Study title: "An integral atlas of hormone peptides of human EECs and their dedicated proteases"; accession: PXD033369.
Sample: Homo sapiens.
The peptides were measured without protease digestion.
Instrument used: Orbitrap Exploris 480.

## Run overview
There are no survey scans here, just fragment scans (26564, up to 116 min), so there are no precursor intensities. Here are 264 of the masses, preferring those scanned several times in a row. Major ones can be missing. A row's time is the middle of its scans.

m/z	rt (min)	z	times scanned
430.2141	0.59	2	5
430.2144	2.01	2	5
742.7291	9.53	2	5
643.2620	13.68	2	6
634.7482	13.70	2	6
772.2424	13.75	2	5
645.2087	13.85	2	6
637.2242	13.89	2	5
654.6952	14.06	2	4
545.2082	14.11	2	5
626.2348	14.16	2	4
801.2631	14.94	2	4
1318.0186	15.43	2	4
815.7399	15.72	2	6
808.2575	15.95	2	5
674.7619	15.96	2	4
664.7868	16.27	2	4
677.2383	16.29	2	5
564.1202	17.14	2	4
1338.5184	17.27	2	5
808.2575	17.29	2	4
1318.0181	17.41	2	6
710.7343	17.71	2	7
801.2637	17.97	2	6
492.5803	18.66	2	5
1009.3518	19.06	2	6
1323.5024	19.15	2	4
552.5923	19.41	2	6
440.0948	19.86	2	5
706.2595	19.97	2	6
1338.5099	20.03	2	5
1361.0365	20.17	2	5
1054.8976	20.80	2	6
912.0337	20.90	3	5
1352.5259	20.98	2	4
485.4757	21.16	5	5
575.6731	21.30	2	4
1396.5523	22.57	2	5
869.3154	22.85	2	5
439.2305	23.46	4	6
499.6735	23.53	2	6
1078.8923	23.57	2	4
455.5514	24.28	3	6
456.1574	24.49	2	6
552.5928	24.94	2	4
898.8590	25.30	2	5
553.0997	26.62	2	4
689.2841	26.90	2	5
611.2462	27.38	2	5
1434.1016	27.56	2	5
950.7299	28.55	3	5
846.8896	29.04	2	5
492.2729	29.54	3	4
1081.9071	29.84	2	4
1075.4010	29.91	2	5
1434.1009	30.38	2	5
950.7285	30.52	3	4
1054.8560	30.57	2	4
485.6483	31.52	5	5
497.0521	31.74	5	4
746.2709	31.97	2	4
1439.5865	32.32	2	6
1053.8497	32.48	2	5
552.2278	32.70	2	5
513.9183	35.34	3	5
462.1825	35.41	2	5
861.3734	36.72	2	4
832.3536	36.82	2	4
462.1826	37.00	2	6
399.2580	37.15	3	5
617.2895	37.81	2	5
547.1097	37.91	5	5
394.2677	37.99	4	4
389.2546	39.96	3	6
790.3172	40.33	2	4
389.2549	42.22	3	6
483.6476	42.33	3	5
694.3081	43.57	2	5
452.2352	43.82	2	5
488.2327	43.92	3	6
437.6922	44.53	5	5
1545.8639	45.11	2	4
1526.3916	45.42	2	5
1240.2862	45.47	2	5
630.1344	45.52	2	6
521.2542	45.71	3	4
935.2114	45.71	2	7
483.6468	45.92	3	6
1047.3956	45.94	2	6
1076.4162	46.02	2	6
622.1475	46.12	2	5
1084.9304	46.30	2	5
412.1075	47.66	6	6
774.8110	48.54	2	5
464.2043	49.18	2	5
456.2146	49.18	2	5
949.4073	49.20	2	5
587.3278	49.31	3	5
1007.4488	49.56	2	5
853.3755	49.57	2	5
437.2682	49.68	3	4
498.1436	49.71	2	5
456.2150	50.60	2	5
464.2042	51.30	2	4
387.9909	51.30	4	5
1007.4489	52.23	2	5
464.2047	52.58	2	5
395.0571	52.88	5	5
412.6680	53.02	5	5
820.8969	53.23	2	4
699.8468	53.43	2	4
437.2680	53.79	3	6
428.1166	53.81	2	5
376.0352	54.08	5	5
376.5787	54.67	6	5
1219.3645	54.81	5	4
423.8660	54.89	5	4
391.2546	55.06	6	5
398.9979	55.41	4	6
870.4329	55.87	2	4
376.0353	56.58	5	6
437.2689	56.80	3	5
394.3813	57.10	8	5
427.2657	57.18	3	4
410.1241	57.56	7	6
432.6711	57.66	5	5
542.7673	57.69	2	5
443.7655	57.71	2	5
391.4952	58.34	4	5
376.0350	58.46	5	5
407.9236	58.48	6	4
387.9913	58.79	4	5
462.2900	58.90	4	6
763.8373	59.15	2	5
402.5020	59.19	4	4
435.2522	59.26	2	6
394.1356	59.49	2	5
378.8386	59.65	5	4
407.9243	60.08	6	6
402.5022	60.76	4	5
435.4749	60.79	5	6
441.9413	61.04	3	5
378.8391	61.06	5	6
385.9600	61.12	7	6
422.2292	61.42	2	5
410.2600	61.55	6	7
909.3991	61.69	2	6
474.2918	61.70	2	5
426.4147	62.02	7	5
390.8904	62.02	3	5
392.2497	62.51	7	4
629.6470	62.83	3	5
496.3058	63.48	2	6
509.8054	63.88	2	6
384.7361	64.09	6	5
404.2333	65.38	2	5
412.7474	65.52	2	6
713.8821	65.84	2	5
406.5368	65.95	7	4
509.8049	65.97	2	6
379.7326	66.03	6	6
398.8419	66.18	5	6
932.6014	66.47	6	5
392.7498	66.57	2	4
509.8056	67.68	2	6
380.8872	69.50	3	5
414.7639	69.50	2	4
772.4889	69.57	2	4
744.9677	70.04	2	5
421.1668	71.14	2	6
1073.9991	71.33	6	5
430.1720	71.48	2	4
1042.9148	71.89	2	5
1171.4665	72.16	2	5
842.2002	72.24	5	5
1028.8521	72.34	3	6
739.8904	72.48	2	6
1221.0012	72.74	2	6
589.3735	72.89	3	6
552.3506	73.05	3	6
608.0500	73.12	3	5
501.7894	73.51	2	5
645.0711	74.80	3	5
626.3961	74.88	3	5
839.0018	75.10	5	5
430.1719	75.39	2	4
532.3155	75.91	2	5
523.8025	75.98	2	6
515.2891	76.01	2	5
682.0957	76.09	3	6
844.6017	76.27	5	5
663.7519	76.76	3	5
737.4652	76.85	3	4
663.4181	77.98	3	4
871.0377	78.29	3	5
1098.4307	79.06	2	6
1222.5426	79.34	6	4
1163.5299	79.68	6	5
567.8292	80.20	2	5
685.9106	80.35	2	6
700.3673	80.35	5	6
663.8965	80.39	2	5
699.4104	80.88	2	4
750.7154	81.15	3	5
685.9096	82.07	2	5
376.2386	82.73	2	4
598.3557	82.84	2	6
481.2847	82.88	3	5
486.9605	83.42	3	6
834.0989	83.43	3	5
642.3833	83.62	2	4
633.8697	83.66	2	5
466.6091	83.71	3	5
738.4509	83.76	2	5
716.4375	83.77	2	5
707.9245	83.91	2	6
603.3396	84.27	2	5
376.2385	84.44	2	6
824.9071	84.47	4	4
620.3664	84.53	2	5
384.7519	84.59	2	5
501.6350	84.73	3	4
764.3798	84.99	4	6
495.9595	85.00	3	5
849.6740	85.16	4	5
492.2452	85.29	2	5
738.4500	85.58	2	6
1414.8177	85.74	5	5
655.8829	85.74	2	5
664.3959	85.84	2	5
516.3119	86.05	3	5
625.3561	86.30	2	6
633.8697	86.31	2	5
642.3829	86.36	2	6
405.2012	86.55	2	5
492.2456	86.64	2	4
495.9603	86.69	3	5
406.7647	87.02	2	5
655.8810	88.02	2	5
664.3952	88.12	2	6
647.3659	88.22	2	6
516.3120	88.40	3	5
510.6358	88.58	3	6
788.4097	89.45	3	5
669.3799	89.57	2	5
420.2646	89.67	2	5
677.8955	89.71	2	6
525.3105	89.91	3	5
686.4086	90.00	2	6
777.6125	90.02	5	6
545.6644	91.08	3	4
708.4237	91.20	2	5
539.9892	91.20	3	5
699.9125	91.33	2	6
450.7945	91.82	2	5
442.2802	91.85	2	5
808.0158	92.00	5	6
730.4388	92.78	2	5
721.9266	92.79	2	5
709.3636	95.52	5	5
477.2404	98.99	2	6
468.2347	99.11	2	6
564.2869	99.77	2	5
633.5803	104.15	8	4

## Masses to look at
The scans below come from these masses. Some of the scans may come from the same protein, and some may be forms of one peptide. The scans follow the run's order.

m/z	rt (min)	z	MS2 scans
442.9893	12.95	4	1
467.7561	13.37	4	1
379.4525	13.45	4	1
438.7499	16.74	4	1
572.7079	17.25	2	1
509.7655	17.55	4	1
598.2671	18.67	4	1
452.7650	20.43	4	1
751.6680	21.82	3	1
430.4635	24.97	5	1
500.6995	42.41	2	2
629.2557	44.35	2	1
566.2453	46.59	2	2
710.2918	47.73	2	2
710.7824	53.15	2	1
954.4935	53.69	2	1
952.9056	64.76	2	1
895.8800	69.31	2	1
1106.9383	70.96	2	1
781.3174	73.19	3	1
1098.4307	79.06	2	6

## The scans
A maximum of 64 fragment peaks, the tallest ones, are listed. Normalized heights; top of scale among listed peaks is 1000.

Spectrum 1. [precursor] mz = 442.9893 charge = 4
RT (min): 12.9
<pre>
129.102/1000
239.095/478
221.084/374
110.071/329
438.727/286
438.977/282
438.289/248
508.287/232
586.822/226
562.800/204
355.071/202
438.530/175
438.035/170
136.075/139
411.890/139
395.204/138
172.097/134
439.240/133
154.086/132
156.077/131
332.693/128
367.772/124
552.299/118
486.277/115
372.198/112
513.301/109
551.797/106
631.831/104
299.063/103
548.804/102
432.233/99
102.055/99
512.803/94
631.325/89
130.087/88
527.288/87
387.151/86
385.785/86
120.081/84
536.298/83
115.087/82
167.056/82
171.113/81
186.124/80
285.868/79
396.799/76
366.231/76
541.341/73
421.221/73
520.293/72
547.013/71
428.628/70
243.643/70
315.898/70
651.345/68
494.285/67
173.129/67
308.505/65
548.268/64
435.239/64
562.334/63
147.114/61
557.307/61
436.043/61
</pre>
Interpreted peaks: y3 +YRG = 395.204 | y4 +L = 508.287 | y9++ = 536.298 | y10++ +T = 586.822 | b3 +TRN = 372.198 | b9++ = 527.288 | b10++ +A = 562.800 | b11++ +H = 631.325 | b11+++ = 421.221 | p-NH3++++ = 438.727 | imm H = 110.071 | imm Y = 136.075 | p-NH3++++ 13C = 438.977 | b11++ 13C = 631.831
Rank 1: TRNPQTARQAHLYRG
Confidence: 0.99
Other contenders: none in contention
Protein: Pyruvate kinase PKM (PKM, P14618)

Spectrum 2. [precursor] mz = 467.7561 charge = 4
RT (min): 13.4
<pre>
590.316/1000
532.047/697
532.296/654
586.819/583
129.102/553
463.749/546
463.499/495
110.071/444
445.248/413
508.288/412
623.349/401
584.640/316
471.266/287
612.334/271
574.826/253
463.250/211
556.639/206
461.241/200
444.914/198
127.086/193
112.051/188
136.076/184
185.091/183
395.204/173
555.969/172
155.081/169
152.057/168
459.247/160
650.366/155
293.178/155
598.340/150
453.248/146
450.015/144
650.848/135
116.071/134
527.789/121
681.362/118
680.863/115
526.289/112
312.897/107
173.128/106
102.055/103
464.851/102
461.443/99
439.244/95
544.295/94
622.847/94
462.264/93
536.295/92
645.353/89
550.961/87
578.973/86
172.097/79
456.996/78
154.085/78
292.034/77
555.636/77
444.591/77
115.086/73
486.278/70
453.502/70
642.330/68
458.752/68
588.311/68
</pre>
Compared with scan 1, this peptide measures about 99.07 Da heavier. Recurring here: that scan's y3, y4, y9++ and y10++. Shifted by that mass, divided by the ion's charge: that scan's b3 to 471.266 (b4 here), b10++ to 612.334 (b11++ here), b11++ to 680.863 (b12++ here).
Interpreted peaks: y3 +YRG = 395.204 | y4 +L = 508.288 | y5 +H = 645.353 | y9++ = 536.295 | y10++ +T = 586.819 | y11++ +Q = 650.848 | y14+++ +RNP = 556.639 | y15+++ +T = 590.316 | b4 = 471.266 | b11++ = 612.334 | b12++ +H = 680.863 | y11-NH3++ = 642.330 | a2 = 173.128 | p-H2O++++ = 463.250 | p-NH3++++ = 463.499 | imm H = 110.071 | imm Y = 136.076 | p-NH3++++ 13C = 463.749 | b12++ 13C = 681.362
Rank 1: VTRNPQTARQAHLYRG
Confidence: 0.99
Other contenders: none in contention
Protein: Pyruvate kinase PKM (PKM, P14618)

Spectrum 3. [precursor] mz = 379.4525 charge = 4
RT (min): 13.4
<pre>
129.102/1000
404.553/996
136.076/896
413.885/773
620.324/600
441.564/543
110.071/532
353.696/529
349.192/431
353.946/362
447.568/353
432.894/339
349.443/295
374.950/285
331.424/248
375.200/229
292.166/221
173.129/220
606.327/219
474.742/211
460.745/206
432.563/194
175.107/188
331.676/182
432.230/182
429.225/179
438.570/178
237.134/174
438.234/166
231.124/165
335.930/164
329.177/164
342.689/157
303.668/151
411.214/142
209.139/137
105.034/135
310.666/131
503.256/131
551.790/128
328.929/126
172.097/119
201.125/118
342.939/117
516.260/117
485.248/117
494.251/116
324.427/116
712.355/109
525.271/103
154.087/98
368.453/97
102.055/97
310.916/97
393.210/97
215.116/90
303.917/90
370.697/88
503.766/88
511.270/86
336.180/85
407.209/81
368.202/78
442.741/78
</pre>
Interpreted peaks: y2 +VG = 175.107 | y9++ = 494.251 | b2 +YK = 292.166 | b3 +H = 429.225 | b3++ = 215.116 | b9++ = 551.790 | b9+++ = 368.202 | b10++ +H = 620.324 | b10+++ = 413.885 | b11+++ +T = 447.568 | y9-H2O++ = 485.248 | b3-H2O = 411.214 | b4-NH3 = 511.270 | p-H2O++++ = 374.950 | p-NH3++++ = 375.200 | imm H = 110.071 | imm Y = 136.076
Rank 1: YKHVASPRYHTVG
Confidence: 0.99
Other contenders: none in contention
Protein: Neuropeptide W (NPW, Q8N729)

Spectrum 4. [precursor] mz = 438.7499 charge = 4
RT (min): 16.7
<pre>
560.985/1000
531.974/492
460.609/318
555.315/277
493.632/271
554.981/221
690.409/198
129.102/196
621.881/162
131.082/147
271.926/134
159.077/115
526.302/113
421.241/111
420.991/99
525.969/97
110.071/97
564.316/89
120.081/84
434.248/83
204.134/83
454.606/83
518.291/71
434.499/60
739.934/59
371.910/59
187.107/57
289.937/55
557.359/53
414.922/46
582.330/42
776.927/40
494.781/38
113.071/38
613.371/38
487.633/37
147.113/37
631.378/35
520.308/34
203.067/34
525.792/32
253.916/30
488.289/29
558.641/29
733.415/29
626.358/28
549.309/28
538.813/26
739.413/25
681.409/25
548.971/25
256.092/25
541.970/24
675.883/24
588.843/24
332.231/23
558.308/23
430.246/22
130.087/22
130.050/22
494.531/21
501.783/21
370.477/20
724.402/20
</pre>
Interpreted peaks: y1 +K = 147.113 | y2 +G = 204.134 | y3 +K = 332.231 | y5 +GE = 518.291 | y6 +L = 631.378 | y10++ = 557.359 | y10+++ = 371.910 | y11++ +E = 621.881 | y11+++ = 414.922 | y12++ +H = 690.409 | y12+++ = 460.609 | y13+++ +V = 493.632 | y13++++ = 370.477 | y14+++ +D = 531.974 | y15+++ +S = 560.985 | y15++++ = 420.991 | b2 +AS = 159.077 | y1-H2O = 129.102 | y1-NH3 = 130.087 | y2-NH3 = 187.107 | y6-H2O = 613.371 | y12-H2O++ = 681.409 | b3-H2O = 256.092 | a2 = 131.082 | p-H2O++++ = 434.248 | internal SD = 203.067 | imm H = 110.071 | y15++++ 13C = 421.241 | p-H2O++++ 13C = 434.499
Rank 1: ASDVHEVRKVLGEKGK
Confidence: 0.99
Other contenders: none in contention
Protein: Pyruvate kinase PKM (PKM, P14618)

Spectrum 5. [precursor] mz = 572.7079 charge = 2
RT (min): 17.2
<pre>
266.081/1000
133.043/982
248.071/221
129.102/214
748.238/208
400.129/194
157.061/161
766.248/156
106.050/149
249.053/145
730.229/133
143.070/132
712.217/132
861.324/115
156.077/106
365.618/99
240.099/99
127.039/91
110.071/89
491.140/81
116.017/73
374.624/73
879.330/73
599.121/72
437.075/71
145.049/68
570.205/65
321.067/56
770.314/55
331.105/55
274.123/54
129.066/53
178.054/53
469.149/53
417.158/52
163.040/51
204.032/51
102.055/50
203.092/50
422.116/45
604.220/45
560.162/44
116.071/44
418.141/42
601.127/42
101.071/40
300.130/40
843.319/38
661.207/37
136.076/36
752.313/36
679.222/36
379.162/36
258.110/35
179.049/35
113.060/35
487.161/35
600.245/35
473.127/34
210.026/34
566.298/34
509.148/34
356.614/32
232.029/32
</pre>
Interpreted peaks: y1 +S = 106.050 | y2 +C[Carbamidomethyl] = 266.081 | y3 +I = 379.162 | b2 +EQ = 258.110 | b3 +C[Carbamidomethyl] = 418.141 | b5 +C[Carbamidomethyl]T = 679.222 | b6 +S = 766.248 | b7 +I = 879.330 | y2-H2O = 248.071 | b2-H2O = 240.099 | b3-H2O = 400.129 | b4-H2O = 560.162 | b5-H2O = 661.207 | b6-H2O = 748.238 | b7-H2O = 861.324 | a1 = 102.055 | internal C[Carbamidomethyl]C[Carbamidomethyl]T = 422.116 | internal C[Carbamidomethyl]C[Carbamidomethyl]TS = 509.148 | imm Q = 101.071 | imm C(cam) = 133.043
Rank 1: EQC[Carbamidomethyl]C[Carbamidomethyl]TSIC[Carbamidomethyl]S
Confidence: 0.99
Other contenders: none in contention
Protein: Insulin (INS, P01308)

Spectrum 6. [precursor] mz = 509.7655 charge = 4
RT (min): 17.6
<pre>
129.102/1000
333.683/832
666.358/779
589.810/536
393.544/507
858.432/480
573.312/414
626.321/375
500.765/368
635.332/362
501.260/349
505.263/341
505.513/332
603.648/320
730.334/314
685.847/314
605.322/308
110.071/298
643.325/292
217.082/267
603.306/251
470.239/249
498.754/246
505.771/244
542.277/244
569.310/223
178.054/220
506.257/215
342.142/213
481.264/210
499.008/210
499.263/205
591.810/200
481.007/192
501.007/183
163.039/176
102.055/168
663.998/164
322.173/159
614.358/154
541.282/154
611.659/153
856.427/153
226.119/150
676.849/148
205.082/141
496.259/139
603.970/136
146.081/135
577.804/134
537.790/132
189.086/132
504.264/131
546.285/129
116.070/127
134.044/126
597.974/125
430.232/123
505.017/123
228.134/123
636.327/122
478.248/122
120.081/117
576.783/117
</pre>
Interpreted peaks: y1 +D = 134.044 | y2 +A = 205.082 | y3 +H = 342.142 | y4 +K = 470.239 | y5 +V = 569.310 | y6 +P = 666.358 | y6++ = 333.683 | y11++ = 541.282 | y12++ +P = 589.810 | y12+++ = 393.544 | y18++++ = 481.007 | b6 = 730.334 | b7 +K = 858.432 | b8++ +P = 478.248 | b10++ +GA = 542.277 | b11++ +V = 591.810 | b12++ +S = 635.332 | b13++ +T = 685.847 | y10-NH3++ = 504.264 | b12-H2O++ = 626.321 | b13-H2O++ = 676.849 | a2 = 217.082 | p-H2O++++ = 505.263 | p-NH3++++ = 505.513 | internal ST = 189.086 | internal PGA = 226.119 | internal GAV = 228.134 | imm E = 102.055 | imm H = 110.071
Rank 1: DEERISKPGAVSTPVKHAD
Confidence: 0.99
Other contenders: none in contention
Protein: Tight junction protein 1 (TJP1, Q07157)

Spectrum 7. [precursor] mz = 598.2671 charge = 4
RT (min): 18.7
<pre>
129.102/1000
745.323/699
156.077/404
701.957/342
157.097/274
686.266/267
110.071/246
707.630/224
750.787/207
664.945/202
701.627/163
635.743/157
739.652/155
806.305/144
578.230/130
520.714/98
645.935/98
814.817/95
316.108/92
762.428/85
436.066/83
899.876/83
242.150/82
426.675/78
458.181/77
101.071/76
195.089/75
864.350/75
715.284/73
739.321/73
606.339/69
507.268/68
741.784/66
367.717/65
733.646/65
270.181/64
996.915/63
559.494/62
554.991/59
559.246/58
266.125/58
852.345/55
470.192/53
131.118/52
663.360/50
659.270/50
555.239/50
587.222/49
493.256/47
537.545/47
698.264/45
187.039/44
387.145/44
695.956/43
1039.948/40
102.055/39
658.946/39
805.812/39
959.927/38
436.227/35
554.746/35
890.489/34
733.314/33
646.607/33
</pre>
Interpreted peaks: y1 +H = 156.077 | y2 +C[Carbamidomethyl] = 316.108 | y3 +A = 387.145 | y4 +A = 458.181 | y5 +E = 587.222 | y6 +Q = 715.284 | y7 +H = 852.345 | y7++ = 426.675 | y8++ +S = 470.192 | y9++ +T = 520.714 | y10++ +D = 578.230 | y11++ +D = 635.743 | y12++ +T = 686.266 | y13++ +E = 750.787 | y14++ +Q = 814.817 | y15++ +V = 864.350 | y16++ +A = 899.876 | y17+++ +H = 645.935 | y18++ +G = 996.915 | y18+++ = 664.945 | y19+++ +Q = 707.630 | y20+++ +L = 745.323 | y20++++ = 559.246 | b2 +GV = 157.097 | b3 +L = 270.181 | b7 = 663.360 | b8 +V = 762.428 | b9 +Q = 890.489 | y6-NH3 = 698.264 | y13-H2O++ = 741.784 | y14-H2O++ = 805.812 | y14-NH3++ = 806.305 | a2 = 129.102 | internal GH = 195.089 | internal LQ = 242.150 | internal HQ = 266.125 | imm Q = 101.071 | imm E = 102.055 | imm H = 110.071 | y20++++ 13C = 559.494
Rank 1: GVLQGHAVQETDDTSHQEAAC[Carbamidomethyl]H
Confidence: 0.99
Other contenders: none in contention
Protein: Alpha-1-antiproteinase (SERPINA1, P34955, Bos taurus), a common contaminant

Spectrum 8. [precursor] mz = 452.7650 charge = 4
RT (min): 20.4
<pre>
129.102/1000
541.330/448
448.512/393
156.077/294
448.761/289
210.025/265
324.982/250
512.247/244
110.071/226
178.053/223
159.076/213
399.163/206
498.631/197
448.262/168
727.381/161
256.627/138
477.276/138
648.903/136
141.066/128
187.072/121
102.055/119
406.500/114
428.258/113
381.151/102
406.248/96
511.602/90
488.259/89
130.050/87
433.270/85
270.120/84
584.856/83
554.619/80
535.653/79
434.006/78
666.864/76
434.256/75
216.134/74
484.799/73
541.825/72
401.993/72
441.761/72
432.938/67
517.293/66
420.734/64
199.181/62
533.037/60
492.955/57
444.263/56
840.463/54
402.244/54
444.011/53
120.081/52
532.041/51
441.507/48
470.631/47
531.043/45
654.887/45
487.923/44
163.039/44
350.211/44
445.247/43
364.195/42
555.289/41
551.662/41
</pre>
Interpreted peaks: y1 +H = 156.077 | y2 +N = 270.120 | y3 +E = 399.163 | y4 +I = 512.247 | y4++ = 256.627 | y6 +SK = 727.381 | y6++ = 364.195 | y7 +I = 840.463 | y7++ = 420.734 | y8++ +I = 477.276 | y11++ +NIK = 654.887 | y13+++ +GK = 498.631 | y14++++ +K = 406.248 | b2 +GE = 187.072 | b8++ = 428.258 | b9++ +I = 484.799 | b11++ +IS = 584.856 | b12++ +K = 648.903 | b12+++ = 432.938 | b13+++ +I = 470.631 | b15+++ +EN = 551.662 | y3-H2O = 381.151 | a2 = 159.076 | p-H2O++++ = 448.262 | p-NH3++++ = 448.512 | internal SK = 216.134 | imm E = 102.055 | imm H = 110.071 | y14++++ 13C = 406.500 | b12+++ 13C = 433.270 | p-NH3++++ 13C = 448.761
Rank 1: GEKGKNIKIISKIENH
Confidence: 0.99
Other contenders: none in contention
Protein: Pyruvate kinase PKM (PKM, P14618)

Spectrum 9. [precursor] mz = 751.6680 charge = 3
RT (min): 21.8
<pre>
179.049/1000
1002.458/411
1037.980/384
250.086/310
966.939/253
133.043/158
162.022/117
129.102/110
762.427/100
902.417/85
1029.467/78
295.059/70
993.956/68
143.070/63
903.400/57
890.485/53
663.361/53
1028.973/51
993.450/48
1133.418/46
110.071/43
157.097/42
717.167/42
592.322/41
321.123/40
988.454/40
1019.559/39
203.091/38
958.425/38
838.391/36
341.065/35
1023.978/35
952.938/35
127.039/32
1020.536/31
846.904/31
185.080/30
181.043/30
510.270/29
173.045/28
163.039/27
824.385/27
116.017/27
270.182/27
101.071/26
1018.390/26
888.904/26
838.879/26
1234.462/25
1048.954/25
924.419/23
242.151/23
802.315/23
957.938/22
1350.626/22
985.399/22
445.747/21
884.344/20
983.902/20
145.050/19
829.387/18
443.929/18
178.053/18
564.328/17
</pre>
Against scan 7, this peptide measures about 137.06 Da lighter. Shared peaks include scan 7's b2, b3, b7, b8 and b9. Moved by the same mass: that scan's y2 to 179.049 (y1 here), y3 to 250.086 (y2 here), y4 to 321.123 (y3 here).
Interpreted peaks: y1 +C[Carbamidomethyl] = 179.049 | y2 +A = 250.086 | y3 +A = 321.123 | y7 = 802.315 | y9 +DT = 1018.390 | y10 +D = 1133.418 | y11 +T = 1234.462 | y19++ = 1048.954 | b2 +GV = 157.097 | b3 +L = 270.182 | b6 +QGH = 592.322 | b7 +A = 663.361 | b8 +V = 762.427 | b9 +Q = 890.485 | b9++ = 445.747 | b10++ +E = 510.270 | b13 +TDD = 1350.626 | b16++ +TSH = 838.391 | b17++ +Q = 902.417 | b18++ +E = 966.939 | b19++ +A = 1002.458 | b20++ +A = 1037.980 | y18-NH3++ = 983.902 | b16-H2O++ = 829.387 | b18-H2O++ = 957.938 | b18-NH3++ = 958.425 | b19-H2O++ = 993.450 | b20-H2O++ = 1028.973 | b20-NH3++ = 1029.467 | a2 = 129.102 | a6 = 564.328 | internal LQ = 242.151 | imm Q = 101.071 | imm H = 110.071 | imm C(cam) = 133.043 | b19-H2O++ 13C = 993.956
Rank 1: GVLQGHAVQETDDTSHQEAAC[Carbamidomethyl]
Confidence: 0.99
Other contenders: none in contention
Protein: Alpha-1-antiproteinase (SERPINA1, P34955, Bos taurus), a common contaminant

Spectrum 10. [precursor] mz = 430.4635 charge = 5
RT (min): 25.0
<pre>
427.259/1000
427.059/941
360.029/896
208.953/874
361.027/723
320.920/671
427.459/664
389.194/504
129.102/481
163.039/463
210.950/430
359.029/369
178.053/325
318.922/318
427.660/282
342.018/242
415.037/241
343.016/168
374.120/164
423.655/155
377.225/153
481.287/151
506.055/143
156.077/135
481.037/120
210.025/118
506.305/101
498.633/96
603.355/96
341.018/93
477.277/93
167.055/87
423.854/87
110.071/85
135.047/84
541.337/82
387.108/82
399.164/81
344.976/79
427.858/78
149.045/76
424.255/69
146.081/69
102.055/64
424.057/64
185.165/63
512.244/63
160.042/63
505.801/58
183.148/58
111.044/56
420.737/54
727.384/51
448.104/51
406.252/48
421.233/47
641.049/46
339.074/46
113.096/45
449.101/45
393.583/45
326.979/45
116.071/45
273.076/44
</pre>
Compared with scan 8, this peptide measures about 340.25 Da heavier. Recurring here: that scan's y1, y3, y4, y6, y7++, y8++ and y13+++.
Interpreted peaks: y1 +H = 156.077 | y3 +EN = 399.164 | y4 +I = 512.244 | y6 +SK = 727.384 | y7++ +I = 420.737 | y8++ +I = 477.277 | y13+++ = 498.633 | y14+++ +K = 541.337 | y16+++ +GE = 603.355 | y17+++ +L = 641.049 | p-NH3^5 = 427.059 | imm E = 102.055 | imm H = 110.071 | p-NH3^5 13C = 427.259 | p-NH3^5 13C2 = 427.459 | p-NH3^5 13C3 = 427.660
Rank 1: KVLGEKGKNIKIISKIENH
Confidence: 0.90
Other contenders: none in contention
Protein: Pyruvate kinase PKM (PKM, P14618)

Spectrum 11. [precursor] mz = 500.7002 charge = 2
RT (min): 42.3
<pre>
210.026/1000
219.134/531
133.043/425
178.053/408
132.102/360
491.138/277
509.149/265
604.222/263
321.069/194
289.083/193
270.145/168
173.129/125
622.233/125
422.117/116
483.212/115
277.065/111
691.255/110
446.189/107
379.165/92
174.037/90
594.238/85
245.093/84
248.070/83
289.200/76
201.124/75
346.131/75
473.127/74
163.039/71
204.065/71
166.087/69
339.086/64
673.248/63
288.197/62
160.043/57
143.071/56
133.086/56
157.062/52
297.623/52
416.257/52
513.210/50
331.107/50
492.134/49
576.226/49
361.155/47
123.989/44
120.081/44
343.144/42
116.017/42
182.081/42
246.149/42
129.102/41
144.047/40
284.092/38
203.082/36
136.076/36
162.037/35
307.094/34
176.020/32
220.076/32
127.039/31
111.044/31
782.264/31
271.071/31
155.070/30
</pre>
Interpreted peaks: y1 +L = 132.102 | y2 +S = 219.134 | y3 +C[Carbamidomethyl] = 379.165 | b2 +C[Carbamidomethyl]C[Carbamidomethyl] = 321.069 | b3 +T = 422.117 | b4 +S = 509.149 | b5 +I = 622.233 | b6 +C[Carbamidomethyl] = 782.264 | y2-H2O = 201.124 | y3-H2O = 361.155 | b4-H2O = 491.138 | b5-H2O = 604.222 | a1 = 133.043 | a5 = 594.238
Rank 1: C[Carbamidomethyl]C[Carbamidomethyl]TSIC[Carbamidomethyl]SL
Confidence: 0.99
Other contenders: none in contention
Protein: Insulin (INS, P01308)

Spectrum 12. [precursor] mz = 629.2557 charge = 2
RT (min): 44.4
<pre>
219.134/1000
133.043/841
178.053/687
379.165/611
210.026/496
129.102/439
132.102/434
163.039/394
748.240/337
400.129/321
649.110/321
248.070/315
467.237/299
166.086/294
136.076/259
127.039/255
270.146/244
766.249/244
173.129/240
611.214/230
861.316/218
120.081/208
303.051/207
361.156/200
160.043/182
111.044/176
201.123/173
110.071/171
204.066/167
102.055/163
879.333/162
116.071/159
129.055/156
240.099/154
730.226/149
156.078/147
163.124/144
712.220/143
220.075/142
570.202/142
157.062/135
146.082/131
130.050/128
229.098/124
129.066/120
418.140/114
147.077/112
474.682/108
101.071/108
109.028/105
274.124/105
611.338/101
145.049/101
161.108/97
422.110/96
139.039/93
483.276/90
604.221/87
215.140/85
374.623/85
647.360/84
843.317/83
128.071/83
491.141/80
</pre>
Compared with scan 5, the neutral mass is about 113.10 Da heavier. Shared peaks include scan 5's b3, b6 and b7.
Interpreted peaks: y1 +L = 132.102 | y2 +S = 219.134 | y3 +C[Carbamidomethyl] = 379.165 | b3 +EQC[Carbamidomethyl] = 418.140 | b6 +C[Carbamidomethyl]TS = 766.249 | b7 +I = 879.333 | y2-H2O = 201.123 | y3-H2O = 361.156 | b2-H2O = 240.099 | b3-H2O = 400.129 | b6-H2O = 748.240 | b7-H2O = 861.316 | a1 = 102.055 | imm Q = 101.071 | imm C(cam) = 133.043
Rank 1: EQC[Carbamidomethyl]C[Carbamidomethyl]TSIC[Carbamidomethyl]SL
Confidence: 0.90
Other contenders: none in contention
Protein: Insulin (INS, P01308)

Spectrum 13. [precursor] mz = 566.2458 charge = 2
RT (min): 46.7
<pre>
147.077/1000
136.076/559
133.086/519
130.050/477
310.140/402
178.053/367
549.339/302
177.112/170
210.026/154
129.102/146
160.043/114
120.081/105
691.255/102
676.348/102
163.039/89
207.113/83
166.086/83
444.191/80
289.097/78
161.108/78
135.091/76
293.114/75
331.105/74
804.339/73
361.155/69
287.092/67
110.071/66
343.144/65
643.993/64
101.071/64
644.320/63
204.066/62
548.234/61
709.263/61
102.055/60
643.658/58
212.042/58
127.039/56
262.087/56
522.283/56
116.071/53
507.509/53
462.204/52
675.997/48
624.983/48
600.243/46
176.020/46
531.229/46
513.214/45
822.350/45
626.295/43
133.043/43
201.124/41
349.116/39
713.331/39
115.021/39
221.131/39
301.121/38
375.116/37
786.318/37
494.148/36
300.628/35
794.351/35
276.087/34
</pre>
Interpreted peaks: y1 +Q = 147.077 | y2 +Y = 310.140 | b2 +C[Carbamidomethyl]T = 262.087 | b3 +S = 349.116 | b4 +I = 462.204 | b6 +C[Carbamidomethyl]S = 709.263 | b7 +L = 822.350 | y1-NH3 = 130.050 | y2-NH3 = 293.114 | b3-H2O = 331.105 | b4-H2O = 444.191 | b6-H2O = 691.255 | b7-H2O = 804.339 | a1 = 133.043 | a7 = 794.351 | internal SI = 201.124 | internal SIC[Carbamidomethyl]-H2O = 343.144 | internal SIC[Carbamidomethyl] = 361.155 | imm Q = 101.071 | imm Y = 136.076
Rank 1: C[Carbamidomethyl]TSIC[Carbamidomethyl]SLYQ
Confidence: 0.99
Other contenders: none in contention
Protein: Insulin (INS, P01308)

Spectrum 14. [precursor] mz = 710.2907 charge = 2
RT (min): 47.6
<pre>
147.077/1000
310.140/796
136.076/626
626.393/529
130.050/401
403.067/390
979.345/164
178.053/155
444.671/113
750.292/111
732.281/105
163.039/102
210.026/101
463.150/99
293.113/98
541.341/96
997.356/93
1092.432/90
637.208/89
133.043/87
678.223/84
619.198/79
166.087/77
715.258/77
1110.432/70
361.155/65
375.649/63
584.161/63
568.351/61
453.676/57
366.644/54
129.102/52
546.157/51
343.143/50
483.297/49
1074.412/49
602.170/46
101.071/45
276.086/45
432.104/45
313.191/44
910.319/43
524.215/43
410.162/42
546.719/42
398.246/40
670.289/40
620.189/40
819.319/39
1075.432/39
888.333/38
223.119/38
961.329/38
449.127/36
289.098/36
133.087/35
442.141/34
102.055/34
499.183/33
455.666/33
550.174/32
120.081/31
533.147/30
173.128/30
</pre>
Compared with scan 13, the neutral mass is about 288.09 Da heavier. The peaks in common include scan 13's y1 and y2. Shifted by that mass: that scan's b2 to 550.174 (b4 here), b3 to 637.208 (b5 here), b4 to 750.292 (b6 here), b6 to 997.356 (b8 here), b7 to 1110.432 (b9 here).
Interpreted peaks: y1 +Q = 147.077 | y2 +Y = 310.140 | y5 +C[Carbamidomethyl]SL = 670.289 | b2 +QC[Carbamidomethyl] = 289.098 | b3 +C[Carbamidomethyl] = 449.127 | b4 +T = 550.174 | b5 +S = 637.208 | b6 +I = 750.292 | b7 +C[Carbamidomethyl] = 910.319 | b8 +S = 997.356 | b9 +L = 1110.432 | y1-NH3 = 130.050 | y2-NH3 = 293.113 | b3-NH3 = 432.104 | b4-NH3 = 533.147 | b5-H2O = 619.198 | b6-H2O = 732.281 | b8-H2O = 979.345 | b9-H2O = 1092.432 | a1 = 101.071 | internal SIC[Carbamidomethyl]-H2O = 343.143 | internal SIC[Carbamidomethyl] = 361.155 | internal C[Carbamidomethyl]SLY = 524.215 | imm C(cam) = 133.043 | imm Y = 136.076
Rank 1: QC[Carbamidomethyl]C[Carbamidomethyl]TSIC[Carbamidomethyl]SLYQ
Confidence: 0.99
Other contenders: none in contention
Protein: Insulin (INS, P01308)

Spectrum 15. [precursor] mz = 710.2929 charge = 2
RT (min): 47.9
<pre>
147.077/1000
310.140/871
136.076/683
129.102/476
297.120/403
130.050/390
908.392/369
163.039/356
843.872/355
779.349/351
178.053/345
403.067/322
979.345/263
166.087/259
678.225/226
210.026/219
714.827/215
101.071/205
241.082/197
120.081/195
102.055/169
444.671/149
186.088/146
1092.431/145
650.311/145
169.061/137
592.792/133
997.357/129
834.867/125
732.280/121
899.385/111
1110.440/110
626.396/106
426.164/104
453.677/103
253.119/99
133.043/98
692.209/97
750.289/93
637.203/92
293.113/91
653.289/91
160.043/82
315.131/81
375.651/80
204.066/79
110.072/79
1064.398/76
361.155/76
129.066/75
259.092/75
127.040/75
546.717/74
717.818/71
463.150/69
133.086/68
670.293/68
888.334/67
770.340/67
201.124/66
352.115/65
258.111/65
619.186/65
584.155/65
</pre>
The same precursor as scan 14 and at about the same time. Recurring here: scan 14's b5, b6, b8, b9, y1, y2 and y5.
Interpreted peaks: y1 +Q = 147.077 | y2 +Y = 310.140 | y5 +C[Carbamidomethyl]SL = 670.293 | b5 = 637.203 | b6 +I = 750.289 | b8 +C[Carbamidomethyl]S = 997.357 | b9 +L = 1110.440 | y1-H2O = 129.066 | y1-NH3 = 130.050 | y2-NH3 = 293.113 | b6-H2O = 732.280 | b8-H2O = 979.345 | b9-H2O = 1092.431 | a1 = 101.071 | internal SIC[Carbamidomethyl] = 361.155 | imm C(cam) = 133.043 | imm Y = 136.076
Rank 1: QC[Carbamidomethyl]C[Carbamidomethyl]TSIC[Carbamidomethyl]SLYQ
Confidence: 0.99
Other contenders: none in contention
Protein: Insulin (INS, P01308)

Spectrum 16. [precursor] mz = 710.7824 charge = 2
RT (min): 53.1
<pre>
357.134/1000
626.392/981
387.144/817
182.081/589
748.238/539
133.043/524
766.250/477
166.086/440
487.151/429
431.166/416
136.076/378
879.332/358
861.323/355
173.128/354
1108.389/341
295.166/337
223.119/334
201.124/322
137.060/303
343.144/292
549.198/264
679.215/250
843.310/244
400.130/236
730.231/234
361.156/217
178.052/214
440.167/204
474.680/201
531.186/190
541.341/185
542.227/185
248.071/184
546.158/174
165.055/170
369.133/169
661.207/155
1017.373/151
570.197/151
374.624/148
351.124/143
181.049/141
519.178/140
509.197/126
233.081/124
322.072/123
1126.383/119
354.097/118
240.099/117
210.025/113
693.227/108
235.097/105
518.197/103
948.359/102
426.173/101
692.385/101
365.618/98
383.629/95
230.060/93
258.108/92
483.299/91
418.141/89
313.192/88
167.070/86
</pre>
Against scan 12, this peptide measures about 163.05 Da heavier. Recurring here: that scan's b3, b6 and b7. Shifted by that mass: that scan's y3 to 542.227 (y4 here).
Interpreted peaks: y1 +Y = 182.081 | y2 +L = 295.166 | y4 +C[Carbamidomethyl]S = 542.227 | b2 +EQ = 258.108 | b3 +C[Carbamidomethyl] = 418.141 | b5 +C[Carbamidomethyl]T = 679.215 | b6 +S = 766.250 | b7 +I = 879.332 | b9 +C[Carbamidomethyl]S = 1126.383 | b2-H2O = 240.099 | b3-H2O = 400.130 | b5-H2O = 661.207 | b6-H2O = 748.238 | b7-H2O = 861.323 | b9-H2O = 1108.389 | internal SIC[Carbamidomethyl]-H2O = 343.144 | internal SIC[Carbamidomethyl] = 361.156 | imm C(cam) = 133.043 | imm Y = 136.076
Rank 1: EQC[Carbamidomethyl]C[Carbamidomethyl]TSIC[Carbamidomethyl]SLY
Confidence: 0.99
Other contenders: none in contention
Protein: Insulin (INS, P01308)

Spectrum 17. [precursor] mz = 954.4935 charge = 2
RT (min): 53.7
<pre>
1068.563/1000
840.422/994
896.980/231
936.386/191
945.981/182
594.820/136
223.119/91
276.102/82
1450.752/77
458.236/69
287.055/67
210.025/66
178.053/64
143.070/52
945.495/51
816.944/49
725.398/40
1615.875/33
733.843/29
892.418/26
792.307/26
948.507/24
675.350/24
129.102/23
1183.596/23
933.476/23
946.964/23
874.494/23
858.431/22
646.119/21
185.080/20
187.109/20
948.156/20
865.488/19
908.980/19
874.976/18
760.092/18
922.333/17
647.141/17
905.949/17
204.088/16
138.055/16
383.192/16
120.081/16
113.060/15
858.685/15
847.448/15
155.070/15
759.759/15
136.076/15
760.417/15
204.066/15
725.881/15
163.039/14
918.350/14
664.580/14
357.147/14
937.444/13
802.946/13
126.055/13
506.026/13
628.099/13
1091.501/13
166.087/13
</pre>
Interpreted peaks: y2 +PC[Carbamidomethyl] = 276.102 | y10 = 1068.563 | y11 +D = 1183.596 | y14 +PAV = 1450.752 | y14++ = 725.881 | y16++ +SR = 847.448 | y17++ +V = 896.980 | b4 = 458.236 | b7 +PAV = 725.398 | b8 +D = 840.422 | b13++ = 675.350 | b15++ +LG = 760.417 | b16++ +L = 816.944 | b17++ +P = 865.488 | b16-NH3 = 1615.875 | a2 = 187.109 | p-H2O++ = 945.495 | p-NH3++ = 945.981 | internal PAVD = 383.192
Rank 1: DVSRPAVDPAANRLGLPC[Carbamidomethyl]
Confidence: 0.99
Other contenders: none in contention
Protein: Neuropeptide W (NPW, Q8N729)

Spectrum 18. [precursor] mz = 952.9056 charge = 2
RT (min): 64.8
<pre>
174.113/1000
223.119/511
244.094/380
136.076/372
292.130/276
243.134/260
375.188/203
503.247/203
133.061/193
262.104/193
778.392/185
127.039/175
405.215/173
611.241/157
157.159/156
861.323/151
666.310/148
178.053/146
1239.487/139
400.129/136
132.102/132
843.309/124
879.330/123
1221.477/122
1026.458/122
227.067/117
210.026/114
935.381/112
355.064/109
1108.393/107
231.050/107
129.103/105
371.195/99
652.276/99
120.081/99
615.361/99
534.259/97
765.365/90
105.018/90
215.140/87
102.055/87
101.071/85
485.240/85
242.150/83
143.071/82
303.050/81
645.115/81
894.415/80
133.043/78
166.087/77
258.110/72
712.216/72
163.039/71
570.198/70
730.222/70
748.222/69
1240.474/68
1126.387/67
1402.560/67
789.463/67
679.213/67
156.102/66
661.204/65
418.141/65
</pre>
Relative to scan 16, this peptide measures about 484.25 Da heavier. Recurring here: scan 16's b2, b3, b5, b7 and b9. Shifted by that mass: scan 16's y4 to 1026.458 (y8 here).
Interpreted peaks: y1 +N = 133.061 | y2 +E = 262.104 | y3 +L = 375.188 | y4 +Q = 503.247 | y5 +Y = 666.310 | y8 +C[Carbamidomethyl]SL = 1026.458 | b2 +EQ = 258.110 | b3 +C[Carbamidomethyl] = 418.141 | b5 +C[Carbamidomethyl]T = 679.213 | b7 +SI = 879.330 | b9 +C[Carbamidomethyl]S = 1126.387 | b10 +L = 1239.487 | b11 +Y = 1402.560 | y2-H2O = 244.094 | y4-H2O = 485.240 | b3-H2O = 400.129 | b5-H2O = 661.204 | b7-H2O = 861.323 | b9-H2O = 1108.393 | b10-H2O = 1221.477 | a1 = 102.055 | internal QLE = 371.195 | internal LYQ = 405.215 | internal YQLE = 534.259 | imm Q = 101.071 | imm C(cam) = 133.043 | imm Y = 136.076
Rank 1: EQC[Carbamidomethyl]C[Carbamidomethyl]TSIC[Carbamidomethyl]SLYQLEN
Confidence: 0.90
Other contenders: none in contention
Protein: Insulin (INS, P01308)

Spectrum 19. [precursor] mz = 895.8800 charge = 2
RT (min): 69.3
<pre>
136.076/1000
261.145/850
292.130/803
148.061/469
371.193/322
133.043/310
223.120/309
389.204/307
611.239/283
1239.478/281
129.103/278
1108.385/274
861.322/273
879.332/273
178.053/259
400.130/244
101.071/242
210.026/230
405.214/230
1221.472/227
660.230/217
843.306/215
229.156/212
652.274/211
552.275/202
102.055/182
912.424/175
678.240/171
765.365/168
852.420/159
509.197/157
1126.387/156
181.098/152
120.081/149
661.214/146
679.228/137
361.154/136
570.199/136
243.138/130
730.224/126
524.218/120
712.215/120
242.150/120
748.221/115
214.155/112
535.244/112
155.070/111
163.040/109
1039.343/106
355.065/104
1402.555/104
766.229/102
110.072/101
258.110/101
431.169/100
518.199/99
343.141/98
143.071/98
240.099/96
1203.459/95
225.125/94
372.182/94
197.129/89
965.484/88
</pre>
Relative to scan 18, this peptide measures about 114.05 Da lighter. Shared peaks include that scan's b2, b5, b7, b9, b10 and b11. Moved by the same mass: scan 18's y4 to 389.204 (y3 here), y8 to 912.424 (y7 here).
Interpreted peaks: y1 +E = 148.061 | y2 +L = 261.145 | y3 +Q = 389.204 | y4 +Y = 552.275 | y7 +C[Carbamidomethyl]SL = 912.424 | b2 +EQ = 258.110 | b5 +C[Carbamidomethyl]C[Carbamidomethyl]T = 679.228 | b7 +SI = 879.332 | b8 +C[Carbamidomethyl] = 1039.343 | b9 +S = 1126.387 | b10 +L = 1239.478 | b11 +Y = 1402.555 | y2-H2O = 243.138 | y3-H2O = 371.193 | y3-NH3 = 372.182 | y4-NH3 = 535.244 | b2-H2O = 240.099 | b3-H2O = 400.130 | b5-H2O = 661.214 | b7-H2O = 861.322 | b9-H2O = 1108.385 | b10-H2O = 1221.472 | a1 = 102.055 | internal QL-CO = 214.155 | internal QL = 242.150 | internal YQ = 292.130 | internal SIC[Carbamidomethyl]-H2O = 343.141 | internal SIC[Carbamidomethyl] = 361.154 | internal LYQ = 405.214 | internal C[Carbamidomethyl]SLY = 524.218 | imm Q = 101.071 | imm C(cam) = 133.043 | imm Y = 136.076
Rank 1: EQC[Carbamidomethyl]C[Carbamidomethyl]TSIC[Carbamidomethyl]SLYQLE
Confidence: 0.90
Other contenders: none in contention
Protein: Insulin (INS, P01308)

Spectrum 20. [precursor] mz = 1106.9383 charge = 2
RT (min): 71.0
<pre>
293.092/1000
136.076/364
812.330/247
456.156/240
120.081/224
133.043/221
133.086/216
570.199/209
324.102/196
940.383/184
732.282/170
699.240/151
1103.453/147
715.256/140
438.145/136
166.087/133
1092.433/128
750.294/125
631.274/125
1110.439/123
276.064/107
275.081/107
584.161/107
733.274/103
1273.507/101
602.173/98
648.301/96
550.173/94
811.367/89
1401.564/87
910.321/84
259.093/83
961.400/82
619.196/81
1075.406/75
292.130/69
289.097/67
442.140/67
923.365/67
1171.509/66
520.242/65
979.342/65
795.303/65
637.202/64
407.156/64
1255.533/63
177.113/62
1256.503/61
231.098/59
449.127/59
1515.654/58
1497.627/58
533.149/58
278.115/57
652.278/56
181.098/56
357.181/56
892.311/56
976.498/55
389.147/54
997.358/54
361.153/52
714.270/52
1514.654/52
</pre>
Against scan 15, this peptide measures about 793.29 Da heavier. Recurring here: that scan's b5, b6, b8 and b9. Shifted by that mass: that scan's y1 to 940.383 (y7 here), y2 to 1103.453 (y8 here).
Interpreted peaks: y2 +C[Carbamidomethyl]N = 293.092 | y3 +Y = 456.156 | y4 +N = 570.199 | y5 +E = 699.240 | y6 +L = 812.330 | y7 +Q = 940.383 | y8 +Y = 1103.453 | b2 +QC[Carbamidomethyl] = 289.097 | b3 +C[Carbamidomethyl] = 449.127 | b4 +T = 550.173 | b5 +S = 637.202 | b6 +I = 750.294 | b7 +C[Carbamidomethyl] = 910.321 | b8 +S = 997.358 | b9 +L = 1110.439 | b10 +Y = 1273.507 | b11 +Q = 1401.564 | b12 +L = 1514.654 | y2-H2O = 275.081 | y2-NH3 = 276.064 | y3-H2O = 438.145 | y6-NH3 = 795.303 | y7-NH3 = 923.365 | b4-NH3 = 533.149 | b5-H2O = 619.196 | b6-H2O = 732.282 | b6-NH3 = 733.274 | b7-H2O = 892.311 | b8-H2O = 979.342 | b9-H2O = 1092.433 | b12-NH3 = 1497.627 | internal NY = 278.115 | internal YQ = 292.130 | internal YC[Carbamidomethyl] = 324.102 | internal LEN = 357.181 | internal SIC[Carbamidomethyl] = 361.153 | internal ENY-H2O = 389.147 | internal ENY = 407.156 | internal LENY = 520.242 | imm C(cam) = 133.043 | imm Y = 136.076 | b12 13C = 1515.654
Rank 1: QC[Carbamidomethyl]C[Carbamidomethyl]TSIC[Carbamidomethyl]SLYQLENYC[Carbamidomethyl]N
Confidence: 0.99
Other contenders: none in contention
Protein: Insulin (INS, P01308)

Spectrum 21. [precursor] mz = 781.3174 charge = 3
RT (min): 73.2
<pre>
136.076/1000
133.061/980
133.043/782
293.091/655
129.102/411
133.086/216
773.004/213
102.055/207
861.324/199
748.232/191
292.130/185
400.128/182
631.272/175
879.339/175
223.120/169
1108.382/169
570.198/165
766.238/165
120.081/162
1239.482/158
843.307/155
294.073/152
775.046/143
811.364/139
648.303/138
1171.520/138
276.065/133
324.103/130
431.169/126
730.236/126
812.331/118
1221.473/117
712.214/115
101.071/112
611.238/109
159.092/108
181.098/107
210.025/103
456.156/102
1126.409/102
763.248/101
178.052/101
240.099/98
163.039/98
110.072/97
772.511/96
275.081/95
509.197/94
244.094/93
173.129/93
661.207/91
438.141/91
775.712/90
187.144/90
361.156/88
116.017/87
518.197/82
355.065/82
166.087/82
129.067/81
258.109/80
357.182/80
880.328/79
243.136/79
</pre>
Against scan 20, this peptide measures about 129.07 Da heavier. The peaks in common include scan 20's y2, y3, y4 and y6. Moved by the same mass: that scan's b8 to 1126.409 (b9 here), b9 to 1239.482 (b10 here).
Interpreted peaks: y1 +N = 133.061 | y2 +C[Carbamidomethyl] = 293.091 | y3 +Y = 456.156 | y4 +N = 570.198 | y6 +LE = 812.331 | b2 +EQ = 258.109 | b6 = 766.238 | b7 +I = 879.339 | b9 +C[Carbamidomethyl]S = 1126.409 | b10 +L = 1239.482 | y2-H2O = 275.081 | y2-NH3 = 276.065 | b2-H2O = 240.099 | b3-H2O = 400.128 | b5-H2O = 661.207 | b6-H2O = 748.232 | b7-H2O = 861.324 | b9-H2O = 1108.382 | b10-H2O = 1221.473 | a1 = 102.055 | internal LE = 243.136 | internal EN = 244.094 | internal YQ = 292.130 | internal YC[Carbamidomethyl] = 324.103 | internal SIC[Carbamidomethyl] = 361.156 | imm Q = 101.071 | imm C(cam) = 133.043 | imm Y = 136.076
Rank 1: EQC[Carbamidomethyl]C[Carbamidomethyl]TSIC[Carbamidomethyl]SLYQLENYC[Carbamidomethyl]N
Confidence: 0.90
Other contenders: none in contention
Protein: Insulin (INS, P01308)

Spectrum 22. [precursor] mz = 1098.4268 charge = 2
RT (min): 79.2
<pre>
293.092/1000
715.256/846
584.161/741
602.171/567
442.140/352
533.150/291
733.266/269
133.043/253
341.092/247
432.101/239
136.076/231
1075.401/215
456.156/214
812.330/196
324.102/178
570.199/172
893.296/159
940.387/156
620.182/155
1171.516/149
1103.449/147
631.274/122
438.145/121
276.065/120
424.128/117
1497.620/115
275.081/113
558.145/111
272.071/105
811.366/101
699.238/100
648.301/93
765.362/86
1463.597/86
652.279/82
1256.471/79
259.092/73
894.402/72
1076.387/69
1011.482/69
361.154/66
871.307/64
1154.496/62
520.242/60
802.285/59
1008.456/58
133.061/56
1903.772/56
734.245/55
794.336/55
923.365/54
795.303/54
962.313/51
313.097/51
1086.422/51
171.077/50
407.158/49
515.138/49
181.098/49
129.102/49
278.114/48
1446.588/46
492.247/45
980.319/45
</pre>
Compared with scan 20, this peptide measures about 17.02 Da lighter. Shared peaks include scan 20's y2, y3, y4, y5, y6, y7 and y8. Shifted by that mass: scan 20's b2 to 272.071, b3 to 432.101, b4 to 533.150, b5 to 620.182, b6 to 733.266.
Interpreted peaks: y1 +N = 133.061 | y2 +C[Carbamidomethyl] = 293.092 | y3 +Y = 456.156 | y4 +N = 570.199 | y5 +E = 699.238 | y6 +L = 812.330 | y7 +Q = 940.387 | y8 +Y = 1103.449 | y11 +C[Carbamidomethyl]SL = 1463.597 | b2 +[Gln->pyro-Glu]-QC[Carbamidomethyl] = 272.071 | b3 +C[Carbamidomethyl] = 432.101 | b4 +T = 533.150 | b5 +S = 620.182 | b6 +I = 733.266 | b7 +C[Carbamidomethyl] = 893.296 | b10 +SLY = 1256.471 | b12 +QL = 1497.620 | b15 +ENY = 1903.772 | y2-H2O = 275.081 | y2-NH3 = 276.065 | y3-H2O = 438.145 | y6-NH3 = 795.303 | y7-NH3 = 923.365 | y8-NH3 = 1086.422 | b4-H2O = 515.138 | b5-H2O = 602.171 | b6-H2O = 715.256 | b8-H2O = 962.313 | b9-H2O = 1075.401 | b9-NH3 = 1076.387 | internal NY = 278.114 | internal YC[Carbamidomethyl] = 324.102 | internal SIC[Carbamidomethyl] = 361.154 | internal ENY = 407.158 | internal SLYQ = 492.247 | internal LENY = 520.242 | imm C(cam) = 133.043 | imm Y = 136.076
Rank 1: [Gln->pyro-Glu]-QC[Carbamidomethyl]C[Carbamidomethyl]TSIC[Carbamidomethyl]SLYQLENYC[Carbamidomethyl]N
Confidence: 0.99
Other contenders: none in contention
Protein: Insulin (INS, P01308)

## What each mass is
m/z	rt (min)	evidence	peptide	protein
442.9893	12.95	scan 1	TRNPQTARQAHLYRG	PKM
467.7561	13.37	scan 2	VTRNPQTARQAHLYRG	PKM
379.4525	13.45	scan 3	YKHVASPRYHTVG	NPW
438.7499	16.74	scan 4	ASDVHEVRKVLGEKGK	PKM
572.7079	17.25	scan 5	EQC[Carbamidomethyl]C[Carbamidomethyl]TSIC[Carbamidomethyl]S	INS
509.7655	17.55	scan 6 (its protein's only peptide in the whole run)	DEERISKPGAVSTPVKHAD	TJP1 (rests on one peptide)
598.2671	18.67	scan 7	GVLQGHAVQETDDTSHQEAAC[Carbamidomethyl]H	SERPINA1 of Bos taurus, a contaminant
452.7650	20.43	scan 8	GEKGKNIKIISKIENH	PKM
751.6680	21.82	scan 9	GVLQGHAVQETDDTSHQEAAC[Carbamidomethyl]	SERPINA1 of Bos taurus, a contaminant
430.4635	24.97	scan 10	KVLGEKGKNIKIISKIENH	PKM
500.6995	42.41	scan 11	C[Carbamidomethyl]C[Carbamidomethyl]TSIC[Carbamidomethyl]SL	INS
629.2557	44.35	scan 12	EQC[Carbamidomethyl]C[Carbamidomethyl]TSIC[Carbamidomethyl]SL	INS
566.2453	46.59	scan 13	C[Carbamidomethyl]TSIC[Carbamidomethyl]SLYQ	INS
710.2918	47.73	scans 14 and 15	QC[Carbamidomethyl]C[Carbamidomethyl]TSIC[Carbamidomethyl]SLYQ	INS
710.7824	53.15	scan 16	EQC[Carbamidomethyl]C[Carbamidomethyl]TSIC[Carbamidomethyl]SLY	INS
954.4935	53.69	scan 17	DVSRPAVDPAANRLGLPC[Carbamidomethyl]	NPW
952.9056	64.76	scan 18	EQC[Carbamidomethyl]C[Carbamidomethyl]TSIC[Carbamidomethyl]SLYQLEN	INS
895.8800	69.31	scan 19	EQC[Carbamidomethyl]C[Carbamidomethyl]TSIC[Carbamidomethyl]SLYQLE	INS
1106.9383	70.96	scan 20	QC[Carbamidomethyl]C[Carbamidomethyl]TSIC[Carbamidomethyl]SLYQLENYC[Carbamidomethyl]N	INS
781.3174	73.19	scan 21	EQC[Carbamidomethyl]C[Carbamidomethyl]TSIC[Carbamidomethyl]SLYQLENYC[Carbamidomethyl]N	INS
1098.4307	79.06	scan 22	[Gln->pyro-Glu]-QC[Carbamidomethyl]C[Carbamidomethyl]TSIC[Carbamidomethyl]SLYQLENYC[Carbamidomethyl]N	INS

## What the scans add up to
- Scans 1, 2, 4, 8 and 10: 5 peptides of Pyruvate kinase PKM (PKM, P14618). These scans cover residues 248-274 and 453-468 of its 531 residues.
- Scans 3 and 17: 2 peptides of Neuropeptide W (NPW, Q8N729). These scans cover residues 34-46 and 142-159 of its 165 residues.
- Scans 5, 11, 12, 13, 14, 15, 16, 18, 19, 20, 21 and 22: 10 peptides of Insulin (INS, P01308). These scans cover residues 93-110 of its 110 residues.
- Scans 7 and 9: 2 peptides of Alpha-1-antiproteinase (SERPINA1, P34955, Bos taurus), a common contaminant. These scans cover residues 25-46 of its 416 residues.